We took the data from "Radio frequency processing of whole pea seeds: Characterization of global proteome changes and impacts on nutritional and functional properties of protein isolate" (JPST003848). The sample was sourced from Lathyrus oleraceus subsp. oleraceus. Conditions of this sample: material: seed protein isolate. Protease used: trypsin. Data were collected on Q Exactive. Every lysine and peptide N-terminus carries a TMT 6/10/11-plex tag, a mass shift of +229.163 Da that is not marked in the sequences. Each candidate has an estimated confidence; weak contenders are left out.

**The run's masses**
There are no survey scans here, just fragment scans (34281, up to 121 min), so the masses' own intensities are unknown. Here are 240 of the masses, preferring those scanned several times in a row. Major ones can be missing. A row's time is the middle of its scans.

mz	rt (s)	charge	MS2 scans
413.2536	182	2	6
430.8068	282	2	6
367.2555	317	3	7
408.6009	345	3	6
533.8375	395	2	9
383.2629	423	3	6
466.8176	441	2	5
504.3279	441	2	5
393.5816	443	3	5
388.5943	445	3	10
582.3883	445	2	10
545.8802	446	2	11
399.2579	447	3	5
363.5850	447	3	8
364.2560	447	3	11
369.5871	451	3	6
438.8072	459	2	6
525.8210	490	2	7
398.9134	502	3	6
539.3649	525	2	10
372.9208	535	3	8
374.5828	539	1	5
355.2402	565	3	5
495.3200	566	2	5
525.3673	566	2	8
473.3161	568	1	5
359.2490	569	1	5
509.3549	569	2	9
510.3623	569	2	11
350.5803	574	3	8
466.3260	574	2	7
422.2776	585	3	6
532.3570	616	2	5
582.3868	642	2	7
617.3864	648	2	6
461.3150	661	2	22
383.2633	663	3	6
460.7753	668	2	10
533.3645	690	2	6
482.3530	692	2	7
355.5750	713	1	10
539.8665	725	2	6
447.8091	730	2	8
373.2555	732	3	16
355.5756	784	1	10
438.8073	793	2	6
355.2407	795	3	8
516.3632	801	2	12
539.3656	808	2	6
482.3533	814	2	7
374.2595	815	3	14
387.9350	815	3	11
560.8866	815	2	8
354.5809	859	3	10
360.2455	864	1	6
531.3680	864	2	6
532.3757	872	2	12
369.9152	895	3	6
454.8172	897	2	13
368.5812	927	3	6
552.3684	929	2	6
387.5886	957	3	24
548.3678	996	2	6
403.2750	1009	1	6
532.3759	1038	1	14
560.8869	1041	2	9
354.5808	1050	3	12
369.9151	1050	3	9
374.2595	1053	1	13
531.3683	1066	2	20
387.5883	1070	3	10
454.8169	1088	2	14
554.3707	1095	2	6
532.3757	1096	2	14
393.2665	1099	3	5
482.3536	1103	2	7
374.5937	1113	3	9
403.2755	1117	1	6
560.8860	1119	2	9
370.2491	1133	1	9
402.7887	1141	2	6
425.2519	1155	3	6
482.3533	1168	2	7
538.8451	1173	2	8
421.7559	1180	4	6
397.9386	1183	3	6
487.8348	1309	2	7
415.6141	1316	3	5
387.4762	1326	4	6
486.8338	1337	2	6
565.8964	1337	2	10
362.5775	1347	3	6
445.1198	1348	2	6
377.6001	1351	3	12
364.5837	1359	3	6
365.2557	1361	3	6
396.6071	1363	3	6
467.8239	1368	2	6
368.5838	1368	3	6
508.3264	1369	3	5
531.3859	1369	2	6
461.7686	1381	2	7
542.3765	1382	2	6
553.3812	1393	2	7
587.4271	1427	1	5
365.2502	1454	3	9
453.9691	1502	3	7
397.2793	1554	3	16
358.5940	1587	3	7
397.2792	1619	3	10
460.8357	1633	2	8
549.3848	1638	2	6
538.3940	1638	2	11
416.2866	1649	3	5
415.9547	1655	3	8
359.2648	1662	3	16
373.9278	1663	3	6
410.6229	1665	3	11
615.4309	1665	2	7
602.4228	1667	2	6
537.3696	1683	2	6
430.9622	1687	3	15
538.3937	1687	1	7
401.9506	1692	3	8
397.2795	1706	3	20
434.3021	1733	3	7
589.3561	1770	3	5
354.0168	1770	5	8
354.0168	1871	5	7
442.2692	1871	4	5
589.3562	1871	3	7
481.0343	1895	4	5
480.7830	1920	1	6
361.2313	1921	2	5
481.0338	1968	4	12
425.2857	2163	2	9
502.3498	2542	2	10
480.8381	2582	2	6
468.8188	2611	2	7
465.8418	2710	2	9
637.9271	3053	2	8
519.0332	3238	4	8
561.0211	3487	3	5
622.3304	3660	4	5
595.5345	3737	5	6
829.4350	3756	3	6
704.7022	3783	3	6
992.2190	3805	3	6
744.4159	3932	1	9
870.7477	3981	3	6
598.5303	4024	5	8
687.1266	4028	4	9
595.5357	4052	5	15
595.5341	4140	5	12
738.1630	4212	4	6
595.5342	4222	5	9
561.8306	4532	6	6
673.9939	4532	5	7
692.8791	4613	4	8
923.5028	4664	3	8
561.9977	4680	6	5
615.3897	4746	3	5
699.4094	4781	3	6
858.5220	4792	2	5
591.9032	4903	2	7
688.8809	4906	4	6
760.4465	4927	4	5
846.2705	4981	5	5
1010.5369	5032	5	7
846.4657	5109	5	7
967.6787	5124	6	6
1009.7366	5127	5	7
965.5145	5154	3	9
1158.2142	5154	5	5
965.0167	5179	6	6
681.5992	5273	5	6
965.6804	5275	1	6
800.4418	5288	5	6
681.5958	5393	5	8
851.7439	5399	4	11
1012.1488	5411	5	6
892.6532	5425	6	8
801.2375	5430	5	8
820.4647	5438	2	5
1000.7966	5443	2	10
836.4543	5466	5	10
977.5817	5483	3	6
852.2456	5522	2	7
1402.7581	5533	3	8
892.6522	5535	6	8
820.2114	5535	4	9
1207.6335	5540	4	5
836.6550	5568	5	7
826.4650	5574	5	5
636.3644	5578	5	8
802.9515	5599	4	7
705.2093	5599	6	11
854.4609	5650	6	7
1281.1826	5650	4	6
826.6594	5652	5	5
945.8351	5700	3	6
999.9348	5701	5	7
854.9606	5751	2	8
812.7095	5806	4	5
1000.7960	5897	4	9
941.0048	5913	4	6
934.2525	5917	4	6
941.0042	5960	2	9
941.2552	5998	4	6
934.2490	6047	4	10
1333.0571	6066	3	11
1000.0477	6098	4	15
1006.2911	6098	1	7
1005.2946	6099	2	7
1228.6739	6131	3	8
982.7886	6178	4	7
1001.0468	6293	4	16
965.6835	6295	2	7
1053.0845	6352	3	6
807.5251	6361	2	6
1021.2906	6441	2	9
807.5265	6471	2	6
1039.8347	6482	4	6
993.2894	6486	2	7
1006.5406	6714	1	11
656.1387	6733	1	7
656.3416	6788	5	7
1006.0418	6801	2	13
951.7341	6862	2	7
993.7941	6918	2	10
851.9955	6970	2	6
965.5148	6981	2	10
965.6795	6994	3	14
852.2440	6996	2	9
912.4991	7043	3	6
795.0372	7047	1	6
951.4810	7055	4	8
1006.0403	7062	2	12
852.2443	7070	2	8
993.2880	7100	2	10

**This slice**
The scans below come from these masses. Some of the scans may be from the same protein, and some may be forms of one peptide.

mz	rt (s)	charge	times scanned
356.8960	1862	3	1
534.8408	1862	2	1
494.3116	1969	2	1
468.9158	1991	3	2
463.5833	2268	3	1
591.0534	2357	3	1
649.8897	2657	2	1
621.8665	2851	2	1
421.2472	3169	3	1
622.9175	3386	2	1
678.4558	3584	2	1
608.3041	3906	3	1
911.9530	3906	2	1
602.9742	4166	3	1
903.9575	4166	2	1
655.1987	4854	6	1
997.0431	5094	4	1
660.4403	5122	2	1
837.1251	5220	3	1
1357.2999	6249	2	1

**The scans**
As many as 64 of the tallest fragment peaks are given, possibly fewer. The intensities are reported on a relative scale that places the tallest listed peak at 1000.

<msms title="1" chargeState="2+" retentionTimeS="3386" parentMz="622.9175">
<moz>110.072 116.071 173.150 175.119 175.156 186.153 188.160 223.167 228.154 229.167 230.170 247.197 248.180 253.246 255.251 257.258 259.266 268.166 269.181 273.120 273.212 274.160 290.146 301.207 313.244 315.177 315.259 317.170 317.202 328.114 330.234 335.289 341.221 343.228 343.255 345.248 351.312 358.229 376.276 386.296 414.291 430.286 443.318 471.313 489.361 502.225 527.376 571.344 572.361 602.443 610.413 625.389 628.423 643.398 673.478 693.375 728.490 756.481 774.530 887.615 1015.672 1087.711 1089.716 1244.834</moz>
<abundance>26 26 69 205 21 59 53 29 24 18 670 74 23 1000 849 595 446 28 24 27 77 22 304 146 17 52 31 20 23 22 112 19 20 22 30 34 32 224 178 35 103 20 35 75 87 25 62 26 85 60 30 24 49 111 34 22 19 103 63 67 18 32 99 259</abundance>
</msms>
Labelled peaks: 376.276 y1, 489.361 y2, 602.443 y3, 673.478 y4, 774.530 y5, 887.615 y6, 358.229 b1, 471.313 b2, 572.361 b3, 643.398 b4, 756.481 b5, 625.389 b4-H2O, 330.234 a1, 443.318 a2, 728.490 a5, 1244.834 precursor, 230.170 cleaved tag
Best candidate: QITALLK (fairly confident, 90%)

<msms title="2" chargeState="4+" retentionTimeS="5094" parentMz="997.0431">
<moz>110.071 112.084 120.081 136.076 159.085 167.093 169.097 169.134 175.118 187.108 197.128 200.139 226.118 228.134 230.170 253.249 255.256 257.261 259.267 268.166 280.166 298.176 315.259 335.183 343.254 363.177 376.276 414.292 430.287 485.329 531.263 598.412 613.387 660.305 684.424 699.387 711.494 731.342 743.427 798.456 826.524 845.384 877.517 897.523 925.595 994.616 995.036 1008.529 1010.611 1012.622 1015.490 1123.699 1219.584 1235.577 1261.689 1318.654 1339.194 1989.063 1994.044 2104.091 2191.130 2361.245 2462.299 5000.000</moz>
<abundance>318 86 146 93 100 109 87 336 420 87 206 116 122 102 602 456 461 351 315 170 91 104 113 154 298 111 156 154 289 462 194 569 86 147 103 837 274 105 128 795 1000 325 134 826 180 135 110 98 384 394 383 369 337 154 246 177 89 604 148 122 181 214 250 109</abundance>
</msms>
Labelled peaks: 175.118 y1, 1261.689 y12, 1989.063 y18, 995.036 y18++, 2104.091 y19, 2191.130 y20, 2361.245 y22, 2462.299 y23, 343.254 b1, 414.292 b2, 485.329 b3, 598.412 b4, 711.494 b5, 826.524 b6, 925.595 b7, 1012.622 b8, 994.616 b8-H2O, 315.259 a1, 280.166 int. PVT-H2O, 298.176 int. PVT, 110.071 immonium H, 120.081 immonium F, 136.076 immonium Y, 230.170 cleaved tag
Best candidate: LAALLDVSPVTDVTGISDSHTFVRPIYAGNALSTVR (fairly confident, 90%)

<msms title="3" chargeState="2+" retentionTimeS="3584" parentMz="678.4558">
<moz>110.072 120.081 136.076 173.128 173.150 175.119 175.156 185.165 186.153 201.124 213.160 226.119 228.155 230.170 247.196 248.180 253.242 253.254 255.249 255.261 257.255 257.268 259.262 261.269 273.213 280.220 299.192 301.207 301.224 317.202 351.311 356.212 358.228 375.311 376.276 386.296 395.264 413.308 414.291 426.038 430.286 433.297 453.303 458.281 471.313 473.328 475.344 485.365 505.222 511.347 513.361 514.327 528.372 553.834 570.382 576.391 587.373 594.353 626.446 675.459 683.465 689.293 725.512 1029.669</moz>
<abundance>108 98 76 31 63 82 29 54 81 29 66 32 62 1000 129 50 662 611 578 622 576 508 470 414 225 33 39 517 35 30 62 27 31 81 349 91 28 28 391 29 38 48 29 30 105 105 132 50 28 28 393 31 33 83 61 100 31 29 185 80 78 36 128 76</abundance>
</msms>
Labelled peaks: -
Best candidate: no confident match

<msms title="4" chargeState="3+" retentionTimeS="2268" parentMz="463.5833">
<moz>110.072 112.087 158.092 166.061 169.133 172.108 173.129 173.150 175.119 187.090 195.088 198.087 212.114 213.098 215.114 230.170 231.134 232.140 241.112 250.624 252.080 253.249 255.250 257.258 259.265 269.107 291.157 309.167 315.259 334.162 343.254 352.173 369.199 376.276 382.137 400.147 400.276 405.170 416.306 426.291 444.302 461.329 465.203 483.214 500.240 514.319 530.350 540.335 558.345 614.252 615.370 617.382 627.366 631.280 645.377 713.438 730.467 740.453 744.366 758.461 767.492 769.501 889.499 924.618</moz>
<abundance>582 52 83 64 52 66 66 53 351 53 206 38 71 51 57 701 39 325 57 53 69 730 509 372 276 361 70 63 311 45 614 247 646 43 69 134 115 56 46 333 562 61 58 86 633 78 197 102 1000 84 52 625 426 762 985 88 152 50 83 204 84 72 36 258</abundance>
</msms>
Labelled peaks: 175.119 y1, 232.140 y2, 369.199 y3, 500.240 y4, 250.624 y4++, 631.280 y5, 744.366 y6, 343.254 b1, 444.302 b2, 558.345 b3, 645.377 b4, 758.461 b5, 889.499 b6, 158.092 y1-NH3, 215.114 y2-NH3, 352.173 y3-NH3, 483.214 y4-NH3, 614.252 y5-NH3, 426.291 b2-H2O, 540.335 b3-H2O, 627.366 b4-H2O, 740.453 b5-H2O, 315.259 a1, 416.306 a2, 530.350 a3, 617.382 a4, 730.467 a5, 195.088 int. HG, 241.112 int. MH-CO, 269.107 int. MH, 400.147 int. MMH, 110.072 immonium H, 112.087 immonium R-NH3, 230.170 cleaved tag
Best candidate: ITNSLMMHGR (tentative, 50%); or LTNSLMMHGR (tentative, 50%)

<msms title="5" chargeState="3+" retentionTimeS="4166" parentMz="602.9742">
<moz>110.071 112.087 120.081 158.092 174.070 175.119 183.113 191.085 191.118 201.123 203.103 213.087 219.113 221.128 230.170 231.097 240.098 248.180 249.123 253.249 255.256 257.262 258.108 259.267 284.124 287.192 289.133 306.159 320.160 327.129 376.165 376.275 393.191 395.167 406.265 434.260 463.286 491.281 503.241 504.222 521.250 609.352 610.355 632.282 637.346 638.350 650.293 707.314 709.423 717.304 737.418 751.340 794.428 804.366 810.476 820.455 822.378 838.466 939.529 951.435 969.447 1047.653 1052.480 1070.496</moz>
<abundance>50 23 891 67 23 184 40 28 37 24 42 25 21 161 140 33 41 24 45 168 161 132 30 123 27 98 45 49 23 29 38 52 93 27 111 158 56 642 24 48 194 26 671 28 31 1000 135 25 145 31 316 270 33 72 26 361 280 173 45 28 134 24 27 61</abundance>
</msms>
Labelled peaks: 175.119 y1, 306.159 y2, 393.191 y3, 521.250 y4, 650.293 y5, 751.340 y6, 822.378 y7, 969.447 y8, 1070.496 y9, 287.192 b1, 434.260 b2, 491.281 b3, 638.350 b4, 737.418 b5, 838.466 b6, 158.092 y1-NH3, 289.133 y2-NH3, 376.165 y3-NH3, 503.241 y4-H2O, 504.222 y4-NH3, 632.282 y5-H2O, 804.366 y7-H2O, 951.435 y8-H2O, 1052.480 y9-H2O, 820.455 b6-H2O, 406.265 a2, 463.286 a3, 610.355 a4, 709.423 a5, 810.476 a6, 183.113 int. VT-H2O, 191.118 int. FA-CO, 201.123 int. VT, 203.103 int. TE-CO, 213.087 int. TE-H2O, 219.113 int. FA, 221.128 int. TF-CO, 231.097 int. TE, 240.098 int. EQ-H2O, 249.123 int. TF, 258.108 int. EQ, 320.160 int. TFA, 112.087 immonium R-NH3, 120.081 immonium F, 230.170 cleaved tag
Best candidate: GFGFVTFATEQSMR (confident, 99%)

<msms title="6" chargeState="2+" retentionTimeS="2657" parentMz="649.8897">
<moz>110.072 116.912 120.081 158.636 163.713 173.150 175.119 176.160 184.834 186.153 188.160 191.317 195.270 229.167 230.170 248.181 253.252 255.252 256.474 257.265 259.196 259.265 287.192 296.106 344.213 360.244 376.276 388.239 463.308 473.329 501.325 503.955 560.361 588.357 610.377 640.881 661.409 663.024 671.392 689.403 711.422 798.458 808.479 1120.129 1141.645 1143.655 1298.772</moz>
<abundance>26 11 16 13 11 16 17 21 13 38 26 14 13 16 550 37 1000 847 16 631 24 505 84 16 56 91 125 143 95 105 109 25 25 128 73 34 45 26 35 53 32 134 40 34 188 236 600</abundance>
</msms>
Labelled peaks: 376.276 y1, 463.308 y2, 610.377 y3, 711.422 y4, 798.458 y5, 287.192 b1, 388.239 b2, 501.325 b3, 588.357 b4, 689.403 b5, 671.392 b5-H2O, 259.196 a1, 360.244 a2, 473.329 a3, 560.361 a4, 661.409 a5, 640.881 precursor-H2O++, 1298.772 precursor, 120.081 immonium F, 230.170 cleaved tag
Best candidate: GTLSTFSK (confident, 99%)

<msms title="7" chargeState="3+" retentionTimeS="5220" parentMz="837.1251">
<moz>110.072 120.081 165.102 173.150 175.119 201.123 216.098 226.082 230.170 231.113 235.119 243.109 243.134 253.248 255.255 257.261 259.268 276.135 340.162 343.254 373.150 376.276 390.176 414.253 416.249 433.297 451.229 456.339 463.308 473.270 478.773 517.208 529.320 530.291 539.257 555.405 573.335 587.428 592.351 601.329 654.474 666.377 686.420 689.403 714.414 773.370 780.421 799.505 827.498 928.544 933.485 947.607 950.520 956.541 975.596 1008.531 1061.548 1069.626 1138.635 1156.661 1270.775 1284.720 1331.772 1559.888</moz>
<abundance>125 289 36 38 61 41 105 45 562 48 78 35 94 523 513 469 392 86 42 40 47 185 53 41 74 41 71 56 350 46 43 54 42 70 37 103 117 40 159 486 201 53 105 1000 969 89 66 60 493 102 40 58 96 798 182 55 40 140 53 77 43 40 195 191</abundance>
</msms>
Labelled peaks: 376.276 y1, 463.308 y2, 592.351 y3, 689.403 y4, 950.520 y6, 416.249 b1, 473.270 b2, 530.291 b3, 601.329 b4, 714.414 b5, 827.498 b6, 956.541 b7, 1069.626 b8, 1156.661 b9, 1284.720 b10, 933.485 y6-NH3, 1061.548 y7-NH3, 573.335 a4, 686.420 a5, 799.505 a6, 928.544 a7, 201.123 int. LS, 216.098 int. SQ, 243.109 int. QN, 243.134 int. LE, 276.135 int. QF, 390.176 int. FQN, 120.081 immonium F, 230.170 cleaved tag
Best candidate: WGGALLELSQFQNFPESK (confident, 99%)

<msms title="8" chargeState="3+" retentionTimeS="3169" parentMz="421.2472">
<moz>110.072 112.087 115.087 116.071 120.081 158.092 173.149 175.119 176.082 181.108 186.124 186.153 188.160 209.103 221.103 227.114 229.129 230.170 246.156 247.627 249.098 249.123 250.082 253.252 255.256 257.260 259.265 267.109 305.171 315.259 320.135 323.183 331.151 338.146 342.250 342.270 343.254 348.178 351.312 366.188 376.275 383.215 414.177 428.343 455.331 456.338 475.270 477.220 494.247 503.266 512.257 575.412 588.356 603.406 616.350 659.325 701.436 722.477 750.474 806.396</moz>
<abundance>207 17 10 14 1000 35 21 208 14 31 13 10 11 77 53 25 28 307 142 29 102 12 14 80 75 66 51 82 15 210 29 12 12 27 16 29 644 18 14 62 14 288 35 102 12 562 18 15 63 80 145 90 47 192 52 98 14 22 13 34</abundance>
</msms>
Labelled peaks: 175.119 y1, 246.156 y2, 383.215 y3, 512.257 y4, 659.325 y5, 806.396 y6, 343.254 b1, 456.338 b2, 603.406 b3, 750.474 b4, 158.092 y1-NH3, 229.129 y2-NH3, 366.188 y3-NH3, 494.247 y4-H2O, 247.627 y4-H2O++, 315.259 a1, 428.343 a2, 575.412 a3, 722.477 a4, 181.108 int. HA-CO, 209.103 int. HA, 249.098 int. EH-H2O, 267.109 int. EH, 320.135 int. EHA-H2O, 338.146 int. EHA, 414.177 int. FEH, 110.072 immonium H, 112.087 immonium R-NH3, 120.081 immonium F, 230.170 cleaved tag
Best candidate: LLFFEHAR (confident, 99%)

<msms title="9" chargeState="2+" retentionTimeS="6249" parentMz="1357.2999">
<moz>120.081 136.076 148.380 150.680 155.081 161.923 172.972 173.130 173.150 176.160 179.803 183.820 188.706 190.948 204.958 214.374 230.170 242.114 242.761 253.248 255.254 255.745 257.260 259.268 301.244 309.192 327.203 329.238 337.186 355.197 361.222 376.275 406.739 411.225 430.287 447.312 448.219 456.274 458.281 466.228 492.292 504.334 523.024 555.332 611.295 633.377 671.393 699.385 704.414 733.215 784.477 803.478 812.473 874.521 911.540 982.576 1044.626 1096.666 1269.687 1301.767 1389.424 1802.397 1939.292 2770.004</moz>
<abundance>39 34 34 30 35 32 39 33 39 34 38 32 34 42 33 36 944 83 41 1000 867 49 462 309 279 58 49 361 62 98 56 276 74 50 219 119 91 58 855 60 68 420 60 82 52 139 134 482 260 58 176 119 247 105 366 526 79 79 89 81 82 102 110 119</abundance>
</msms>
Labelled peaks: 376.275 y1, 447.312 y2, 504.334 y3, 633.377 y4, 704.414 y5, 803.478 y6, 874.521 y7, 1044.626 y9, 1301.767 y12, 329.238 b1, 458.281 b2, 555.332 b3, 699.385 b5, 812.473 b6, 911.540 b7, 982.576 b8, 301.244 a1, 430.287 a2, 671.393 a5, 784.477 a6, 155.081 int. PG, 242.114 int. PGS, 355.197 int. PGSI, 120.081 immonium F, 230.170 cleaved tag
Best candidate: VEPGSIVAIFGLGTVGLAVAEGAK (confident, 99%)

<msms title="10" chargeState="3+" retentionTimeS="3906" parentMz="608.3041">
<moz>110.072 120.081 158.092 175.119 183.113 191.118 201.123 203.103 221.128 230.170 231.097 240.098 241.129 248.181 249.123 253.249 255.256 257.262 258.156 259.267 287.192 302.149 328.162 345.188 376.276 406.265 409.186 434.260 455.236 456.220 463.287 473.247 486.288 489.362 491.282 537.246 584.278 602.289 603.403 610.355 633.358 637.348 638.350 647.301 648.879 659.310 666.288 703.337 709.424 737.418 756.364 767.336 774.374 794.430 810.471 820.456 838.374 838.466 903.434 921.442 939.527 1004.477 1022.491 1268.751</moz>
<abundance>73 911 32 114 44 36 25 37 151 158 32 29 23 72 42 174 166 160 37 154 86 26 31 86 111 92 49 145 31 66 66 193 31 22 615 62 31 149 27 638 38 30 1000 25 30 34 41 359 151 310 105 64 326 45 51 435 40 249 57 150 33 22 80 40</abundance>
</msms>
Relative to scan 5, this peptide measures about 15.99 Da heavier. Recurring here: that scan's b1, b2, b3, b4, b5, b6 and y1. Moved by the same mass: that scan's y3 to 409.186, y4 to 537.246, y5 to 666.288, y6 to 767.336, y7 to 838.374.
Labelled peaks: 175.119 y1, 409.186 y3, 537.246 y4, 666.288 y5, 767.336 y6, 838.374 y7, 287.192 b1, 434.260 b2, 491.282 b3, 638.350 b4, 737.418 b5, 838.466 b6, 158.092 y1-NH3, 258.156 y2-CH4SO, 345.188 y3-CH4SO, 473.247 y4-CH4SO, 602.289 y5-CH4SO, 703.337 y6-CH4SO, 774.374 y7-CH4SO, 921.442 y8-CH4SO, 1022.491 y9-CH4SO, 584.278 y10-H2O++, 820.456 b6-H2O, 406.265 a2, 463.287 a3, 610.355 a4, 709.424 a5, 810.471 a6, 183.113 int. VT-H2O, 201.123 int. VT, 203.103 int. TE-CO, 221.128 int. TF-CO, 231.097 int. TE, 249.123 int. TF, 120.081 immonium F, 230.170 cleaved tag
Best candidate: GFGFVTFATEQSM[+15.9949]R (confident, 99%)

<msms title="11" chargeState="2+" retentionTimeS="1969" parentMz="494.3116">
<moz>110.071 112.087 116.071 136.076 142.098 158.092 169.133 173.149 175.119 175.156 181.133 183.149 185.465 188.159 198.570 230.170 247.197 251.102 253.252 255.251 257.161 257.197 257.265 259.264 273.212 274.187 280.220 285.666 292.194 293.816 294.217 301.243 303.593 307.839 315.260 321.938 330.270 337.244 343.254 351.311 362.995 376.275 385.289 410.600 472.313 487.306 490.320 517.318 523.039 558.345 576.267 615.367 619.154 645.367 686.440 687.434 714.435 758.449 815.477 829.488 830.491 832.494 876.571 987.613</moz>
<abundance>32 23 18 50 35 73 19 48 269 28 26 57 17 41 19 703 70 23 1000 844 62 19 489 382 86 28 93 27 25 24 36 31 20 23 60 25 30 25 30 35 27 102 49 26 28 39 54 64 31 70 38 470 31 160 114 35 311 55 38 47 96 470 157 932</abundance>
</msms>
Labelled peaks: 175.119 y1, 274.187 y2, 645.367 y7, 343.254 b1, 487.306 b3, 558.345 b4, 615.367 b5, 714.435 b6, 158.092 y1-NH3, 257.161 y2-NH3, 315.260 a1, 686.440 a6, 987.613 precursor, 112.087 immonium R-NH3, 230.170 cleaved tag
Best candidate: IGSAGVVR (confident, 98%)

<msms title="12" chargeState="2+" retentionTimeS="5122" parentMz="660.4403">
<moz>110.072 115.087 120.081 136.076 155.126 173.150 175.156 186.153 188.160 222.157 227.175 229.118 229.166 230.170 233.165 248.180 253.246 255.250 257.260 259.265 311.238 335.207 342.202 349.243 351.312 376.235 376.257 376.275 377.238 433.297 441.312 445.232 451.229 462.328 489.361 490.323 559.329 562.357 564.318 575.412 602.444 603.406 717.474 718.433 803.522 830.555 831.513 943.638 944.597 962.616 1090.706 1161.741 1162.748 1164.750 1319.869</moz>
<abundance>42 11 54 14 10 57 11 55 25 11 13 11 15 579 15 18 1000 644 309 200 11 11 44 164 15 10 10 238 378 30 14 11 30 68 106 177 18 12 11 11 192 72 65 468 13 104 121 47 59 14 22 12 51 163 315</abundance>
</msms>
Labelled peaks: 376.275 y1, 489.361 y2, 602.444 y3, 717.474 y4, 830.555 y5, 943.638 y6, 377.238 b1, 490.323 b2, 603.406 b3, 718.433 b4, 831.513 b5, 944.597 b6, 349.243 a1, 462.328 a2, 575.412 a3, 803.522 a5, 1319.869 precursor, 342.202 int. ILD, 120.081 immonium F, 230.170 cleaved tag
Best candidate: FILDLLK (fairly confident, 95%)

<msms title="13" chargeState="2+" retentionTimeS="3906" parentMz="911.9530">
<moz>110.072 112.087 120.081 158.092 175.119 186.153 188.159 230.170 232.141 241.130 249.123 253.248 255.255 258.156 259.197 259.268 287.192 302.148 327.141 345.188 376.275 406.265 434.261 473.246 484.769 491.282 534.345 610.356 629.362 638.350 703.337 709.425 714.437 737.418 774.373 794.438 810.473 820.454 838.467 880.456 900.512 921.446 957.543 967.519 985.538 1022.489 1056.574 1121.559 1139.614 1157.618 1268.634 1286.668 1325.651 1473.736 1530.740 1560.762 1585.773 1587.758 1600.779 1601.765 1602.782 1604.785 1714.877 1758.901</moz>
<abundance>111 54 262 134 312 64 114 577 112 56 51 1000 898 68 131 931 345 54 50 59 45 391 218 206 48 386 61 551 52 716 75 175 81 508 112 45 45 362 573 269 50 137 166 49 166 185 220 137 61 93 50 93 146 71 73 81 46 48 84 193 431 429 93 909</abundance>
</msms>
The same neutral mass as scan 10, at another charge and at about the same time. The peaks in common include scan 10's b1, b2, b3, b4, b5, b6 and y1.
Labelled peaks: 175.119 y1, 287.192 b1, 434.261 b2, 491.282 b3, 638.350 b4, 737.418 b5, 838.467 b6, 985.538 b7, 1056.574 b8, 1157.618 b9, 1286.668 b10, 158.092 y1-NH3, 258.156 y2-CH4SO, 345.188 y3-CH4SO, 473.246 y4-CH4SO, 703.337 y6-CH4SO, 774.373 y7-CH4SO, 921.446 y8-CH4SO, 1022.489 y9-CH4SO, 1121.559 y10-CH4SO, 1268.634 y11-CH4SO, 1325.651 y12-CH4SO, 820.454 b6-H2O, 967.519 b7-H2O, 1139.614 b9-H2O, 259.197 a1, 406.265 a2, 610.356 a4, 709.425 a5, 810.473 a6, 957.543 a7, 112.087 immonium R-NH3, 120.081 immonium F, 230.170 cleaved tag
Best candidate: GFGFVTFATEQSM[+15.9949]R (confident, 99%)

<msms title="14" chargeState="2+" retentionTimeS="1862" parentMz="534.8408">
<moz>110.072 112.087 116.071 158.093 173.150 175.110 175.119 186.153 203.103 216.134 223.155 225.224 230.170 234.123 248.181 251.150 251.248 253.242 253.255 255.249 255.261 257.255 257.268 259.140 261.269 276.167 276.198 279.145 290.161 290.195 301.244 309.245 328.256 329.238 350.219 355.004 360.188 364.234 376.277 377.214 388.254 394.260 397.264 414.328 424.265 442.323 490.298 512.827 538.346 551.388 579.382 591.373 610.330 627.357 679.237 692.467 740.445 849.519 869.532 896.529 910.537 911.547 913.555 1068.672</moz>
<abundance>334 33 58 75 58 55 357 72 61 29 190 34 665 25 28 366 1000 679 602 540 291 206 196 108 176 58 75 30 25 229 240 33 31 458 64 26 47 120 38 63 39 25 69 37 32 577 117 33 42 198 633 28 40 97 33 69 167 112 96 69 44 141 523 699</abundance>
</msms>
Labelled peaks: 175.119 y1, 276.167 y2, 377.214 y3, 490.298 y4, 627.357 y5, 740.445 y6, 329.238 b1, 442.323 b2, 579.382 b3, 692.467 b4, 397.264 b5++, 158.093 y1-NH3, 259.140 y2-NH3, 360.188 y3-NH3, 610.330 y5-NH3, 388.254 b5-H2O++, 301.244 a1, 414.328 a2, 551.388 a3, 1068.672 precursor, 364.234 int. LHI, 110.072 immonium H, 112.087 immonium R-NH3, 230.170 cleaved tag
Best candidate: VLHITTR (confident, 99%)

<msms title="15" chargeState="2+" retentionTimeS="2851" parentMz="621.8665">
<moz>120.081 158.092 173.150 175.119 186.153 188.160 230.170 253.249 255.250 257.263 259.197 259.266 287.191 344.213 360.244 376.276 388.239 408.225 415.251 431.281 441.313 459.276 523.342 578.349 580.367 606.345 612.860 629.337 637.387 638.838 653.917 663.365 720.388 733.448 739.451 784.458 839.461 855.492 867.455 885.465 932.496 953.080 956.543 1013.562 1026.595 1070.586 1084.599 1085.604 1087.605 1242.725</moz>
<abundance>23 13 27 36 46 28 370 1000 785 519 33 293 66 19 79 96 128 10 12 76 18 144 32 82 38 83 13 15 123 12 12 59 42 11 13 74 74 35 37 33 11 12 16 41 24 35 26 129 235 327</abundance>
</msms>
Labelled peaks: 376.276 y1, 523.342 y2, 580.367 y3, 637.387 y4, 784.458 y5, 855.492 y6, 956.543 y7, 287.191 b1, 388.239 b2, 459.276 b3, 606.345 b4, 663.365 b5, 720.388 b6, 867.455 b7, 259.197 a1, 360.244 a2, 431.281 a3, 578.349 a4, 839.461 a7, 612.860 precursor-H2O++, 1242.725 precursor, 120.081 immonium F, 230.170 cleaved tag
Best candidate: GTAFGGFK (confident, 99%)

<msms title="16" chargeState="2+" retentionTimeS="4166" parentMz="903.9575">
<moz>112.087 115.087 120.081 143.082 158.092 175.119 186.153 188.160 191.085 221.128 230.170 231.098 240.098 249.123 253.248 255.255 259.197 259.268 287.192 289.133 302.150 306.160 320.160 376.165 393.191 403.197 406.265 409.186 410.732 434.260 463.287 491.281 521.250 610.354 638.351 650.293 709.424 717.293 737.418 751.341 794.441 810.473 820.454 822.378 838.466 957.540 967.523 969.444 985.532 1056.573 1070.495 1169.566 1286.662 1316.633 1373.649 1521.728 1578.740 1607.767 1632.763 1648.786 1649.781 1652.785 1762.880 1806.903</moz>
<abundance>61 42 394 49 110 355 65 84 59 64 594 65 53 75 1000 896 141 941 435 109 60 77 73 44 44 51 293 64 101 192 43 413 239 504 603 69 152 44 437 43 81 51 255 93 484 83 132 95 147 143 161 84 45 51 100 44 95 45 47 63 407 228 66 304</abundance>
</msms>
Same neutral mass as scan 5, at another charge and at about the same time. Shared peaks include that scan's y2, y3, y4, y5, y6, y7, y8 and y9.
Labelled peaks: 175.119 y1, 306.160 y2, 393.191 y3, 521.250 y4, 650.293 y5, 751.341 y6, 822.378 y7, 969.444 y8, 1070.495 y9, 1169.566 y10, 1316.633 y11, 1373.649 y12, 287.192 b1, 434.260 b2, 491.281 b3, 638.351 b4, 737.418 b5, 838.466 b6, 985.532 b7, 1056.573 b8, 1286.662 b10, 158.092 y1-NH3, 289.133 y2-NH3, 376.165 y3-NH3, 820.454 b6-H2O, 967.523 b7-H2O, 259.197 a1, 406.265 a2, 463.287 a3, 610.354 a4, 709.424 a5, 810.473 a6, 957.540 a7, 1806.903 precursor, 221.128 int. TF-CO, 231.098 int. TE, 249.123 int. TF, 302.150 int. TFA-H2O, 320.160 int. TFA, 112.087 immonium R-NH3, 120.081 immonium F, 230.170 cleaved tag
Best candidate: GFGFVTFATEQSMR (confident, 99%)

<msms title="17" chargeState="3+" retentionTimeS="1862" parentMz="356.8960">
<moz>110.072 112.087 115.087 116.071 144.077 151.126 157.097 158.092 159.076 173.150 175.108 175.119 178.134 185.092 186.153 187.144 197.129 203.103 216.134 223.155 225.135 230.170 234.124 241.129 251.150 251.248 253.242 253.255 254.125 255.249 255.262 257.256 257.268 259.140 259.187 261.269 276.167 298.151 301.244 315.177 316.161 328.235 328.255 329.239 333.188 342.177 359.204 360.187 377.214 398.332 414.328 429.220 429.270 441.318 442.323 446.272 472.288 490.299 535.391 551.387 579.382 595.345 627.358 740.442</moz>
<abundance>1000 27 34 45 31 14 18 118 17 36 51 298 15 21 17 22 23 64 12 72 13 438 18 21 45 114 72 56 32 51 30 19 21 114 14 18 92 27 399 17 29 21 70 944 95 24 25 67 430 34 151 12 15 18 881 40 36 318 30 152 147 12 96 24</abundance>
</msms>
The same neutral mass as scan 14, at another charge and at about the same time. Recurring here: scan 14's b2, b3, y1, y2, y3, y4, y5 and y6.
Labelled peaks: 175.119 y1, 276.167 y2, 377.214 y3, 490.299 y4, 627.358 y5, 740.442 y6, 329.239 b1, 442.323 b2, 579.382 b3, 158.092 y1-NH3, 259.140 y2-NH3, 359.204 y3-H2O, 360.187 y3-NH3, 472.288 y4-H2O, 301.244 a1, 414.328 a2, 551.387 a3, 175.108 int. TT-CO, 185.092 int. TT-H2O, 203.103 int. TT, 223.155 int. LH-CO, 251.150 int. LH, 110.072 immonium H, 112.087 immonium R-NH3, 230.170 cleaved tag
Best candidate: VLHITTR (confident, 99%)

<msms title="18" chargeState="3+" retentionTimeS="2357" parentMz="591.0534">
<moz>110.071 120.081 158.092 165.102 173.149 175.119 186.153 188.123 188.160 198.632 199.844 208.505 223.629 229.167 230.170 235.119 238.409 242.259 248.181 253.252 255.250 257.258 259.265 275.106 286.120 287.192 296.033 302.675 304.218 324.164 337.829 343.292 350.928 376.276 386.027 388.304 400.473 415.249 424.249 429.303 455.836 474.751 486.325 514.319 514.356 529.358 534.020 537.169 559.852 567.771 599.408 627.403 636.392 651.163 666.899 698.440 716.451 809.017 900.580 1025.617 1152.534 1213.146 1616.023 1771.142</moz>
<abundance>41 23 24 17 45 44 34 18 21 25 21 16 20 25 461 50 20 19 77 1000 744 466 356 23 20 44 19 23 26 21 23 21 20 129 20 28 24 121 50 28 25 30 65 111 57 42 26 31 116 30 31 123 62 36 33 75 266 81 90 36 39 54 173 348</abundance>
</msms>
Labelled peaks: 376.276 y1, 716.451 y5, 287.192 b1, 415.249 b2, 514.319 b3, 627.403 b4, 698.440 b5, 486.325 a3, 599.408 a4, 1771.142 precursor, 230.170 cleaved tag
Best candidate: GQVIAKPGSVK (confident, 99%)

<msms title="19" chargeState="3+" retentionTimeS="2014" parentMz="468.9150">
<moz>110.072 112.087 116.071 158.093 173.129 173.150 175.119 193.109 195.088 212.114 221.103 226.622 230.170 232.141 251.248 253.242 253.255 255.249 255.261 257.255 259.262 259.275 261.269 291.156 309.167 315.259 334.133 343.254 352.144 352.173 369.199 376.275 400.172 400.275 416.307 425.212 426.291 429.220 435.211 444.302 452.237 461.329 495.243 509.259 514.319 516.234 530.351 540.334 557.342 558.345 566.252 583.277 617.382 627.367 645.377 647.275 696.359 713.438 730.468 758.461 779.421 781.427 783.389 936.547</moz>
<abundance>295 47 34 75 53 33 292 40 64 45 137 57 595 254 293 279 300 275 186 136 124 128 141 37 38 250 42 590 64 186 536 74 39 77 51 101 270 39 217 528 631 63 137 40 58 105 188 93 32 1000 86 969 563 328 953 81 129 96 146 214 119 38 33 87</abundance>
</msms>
Labelled peaks: 175.119 y1, 232.141 y2, 369.199 y3, 516.234 y4, 647.275 y5, 343.254 b1, 444.302 b2, 558.345 b3, 645.377 b4, 758.461 b5, 158.093 y1-NH3, 352.173 y3-NH3, 452.237 y4-CH4SO, 583.277 y5-CH4SO, 696.359 y6-CH4SO, 783.389 y7-CH4SO, 426.291 b2-H2O, 540.334 b3-H2O, 627.367 b4-H2O, 315.259 a1, 416.307 a2, 530.351 a3, 617.382 a4, 730.468 a5, 195.088 int. HG, 110.072 immonium H, 112.087 immonium R-NH3, 230.170 cleaved tag
Best candidate: ITNSLMM[+15.9949]HGR (tentative, 50%); or LTNSLMM[+15.9949]HGR (tentative, 50%)

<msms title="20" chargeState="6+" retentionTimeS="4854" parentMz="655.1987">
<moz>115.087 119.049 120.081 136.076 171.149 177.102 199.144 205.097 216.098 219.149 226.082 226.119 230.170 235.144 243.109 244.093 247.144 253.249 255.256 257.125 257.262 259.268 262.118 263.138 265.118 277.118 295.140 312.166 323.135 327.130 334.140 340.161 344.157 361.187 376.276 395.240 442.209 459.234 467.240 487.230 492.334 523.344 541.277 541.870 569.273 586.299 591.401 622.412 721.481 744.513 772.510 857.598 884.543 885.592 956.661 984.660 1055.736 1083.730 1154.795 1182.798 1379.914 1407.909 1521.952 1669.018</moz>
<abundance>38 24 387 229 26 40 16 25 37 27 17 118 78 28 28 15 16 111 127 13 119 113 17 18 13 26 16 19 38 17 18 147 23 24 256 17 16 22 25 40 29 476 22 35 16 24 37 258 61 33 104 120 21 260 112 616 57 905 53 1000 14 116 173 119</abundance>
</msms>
Labelled peaks: -
Best candidate: unassigned

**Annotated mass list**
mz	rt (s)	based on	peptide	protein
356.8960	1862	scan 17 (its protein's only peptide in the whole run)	VLHITTR	40S ribosomal protein S20-2 (A0A9D4XT03) (rests on one peptide)
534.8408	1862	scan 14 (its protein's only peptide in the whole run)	VLHITTR	40S ribosomal protein S20-2 (A0A9D4XT03) (rests on one peptide)
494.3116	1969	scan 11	IGSAGVVR	Ribosomal protein S5 (A0A9D4XU33)
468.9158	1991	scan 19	ITNSLMM[+15.9949]HGR (I or L uncertain)	Ribosomal protein S5 (A0A9D4XU33)
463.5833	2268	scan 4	ITNSLMMHGR (I or L uncertain)	Ribosomal protein S5 (A0A9D4XU33)
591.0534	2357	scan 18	GQVIAKPGSVK	Elongation factor Tu (A0A9D4XX16)
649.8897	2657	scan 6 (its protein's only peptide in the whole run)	GTLSTFSK	DUF2470 domain-containing protein (A0A9D5AXE0) (rests on one peptide)
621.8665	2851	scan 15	GTAFGGFK	Alcohol dehydrogenase class-3 (P80572)
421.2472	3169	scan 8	LLFFEHAR	Mitochondrial import receptor subunit tom20 (A0A9D5GWG0)
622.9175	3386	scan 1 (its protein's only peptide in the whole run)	QITALLK	Argonaute 1 (A0A9D5BKD1) (rests on one peptide)
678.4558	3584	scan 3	unknown	-
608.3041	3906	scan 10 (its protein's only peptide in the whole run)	GFGFVTFATEQSM[+15.9949]R	RRM domain-containing protein (A0A9D5A092) (rests on one peptide)
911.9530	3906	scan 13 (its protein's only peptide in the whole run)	GFGFVTFATEQSM[+15.9949]R	RRM domain-containing protein (A0A9D5A092) (rests on one peptide)
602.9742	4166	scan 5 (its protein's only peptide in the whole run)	GFGFVTFATEQSMR	RRM domain-containing protein (A0A9D5A092) (rests on one peptide)
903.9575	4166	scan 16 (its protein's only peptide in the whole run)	GFGFVTFATEQSMR	RRM domain-containing protein (A0A9D5A092) (rests on one peptide)
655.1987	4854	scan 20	unknown	-
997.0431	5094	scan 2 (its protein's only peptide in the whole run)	LAALLDVSPVTDVTGISDSHTFVRPIYAGNALSTVR	Electron transfer flavoprotein subunit alpha (A0A9D4VPB1) (rests on one peptide)
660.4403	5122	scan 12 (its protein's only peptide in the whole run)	FILDLLK	60S ribosomal protein L17B (A0A9D4ZWK1) (rests on one peptide)
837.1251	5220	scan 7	WGGALLELSQFQNFPESK	Mitochondrial import receptor subunit tom20 (A0A9D5GWG0)
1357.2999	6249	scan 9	VEPGSIVAIFGLGTVGLAVAEGAK	Alcohol dehydrogenase class-3 (P80572)

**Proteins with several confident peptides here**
- Scans 4, 11 and 19: 2 peptides of Ribosomal protein S5 (KIW84_031092, A0A9D4XU33). These scans cover residues 77-86 and 133-140 of its 209 residues.
- Scans 7 and 8: 2 peptides of Mitochondrial import receptor subunit tom20 (KIW84_012257, A0A9D5GWG0). These scans cover residues 11-18 and 38-55 of its 205 residues.
- Scans 9 and 15: 2 peptides of Alcohol dehydrogenase class-3 (P80572). These scans cover residues 191-214 and 318-325 of its 378 residues.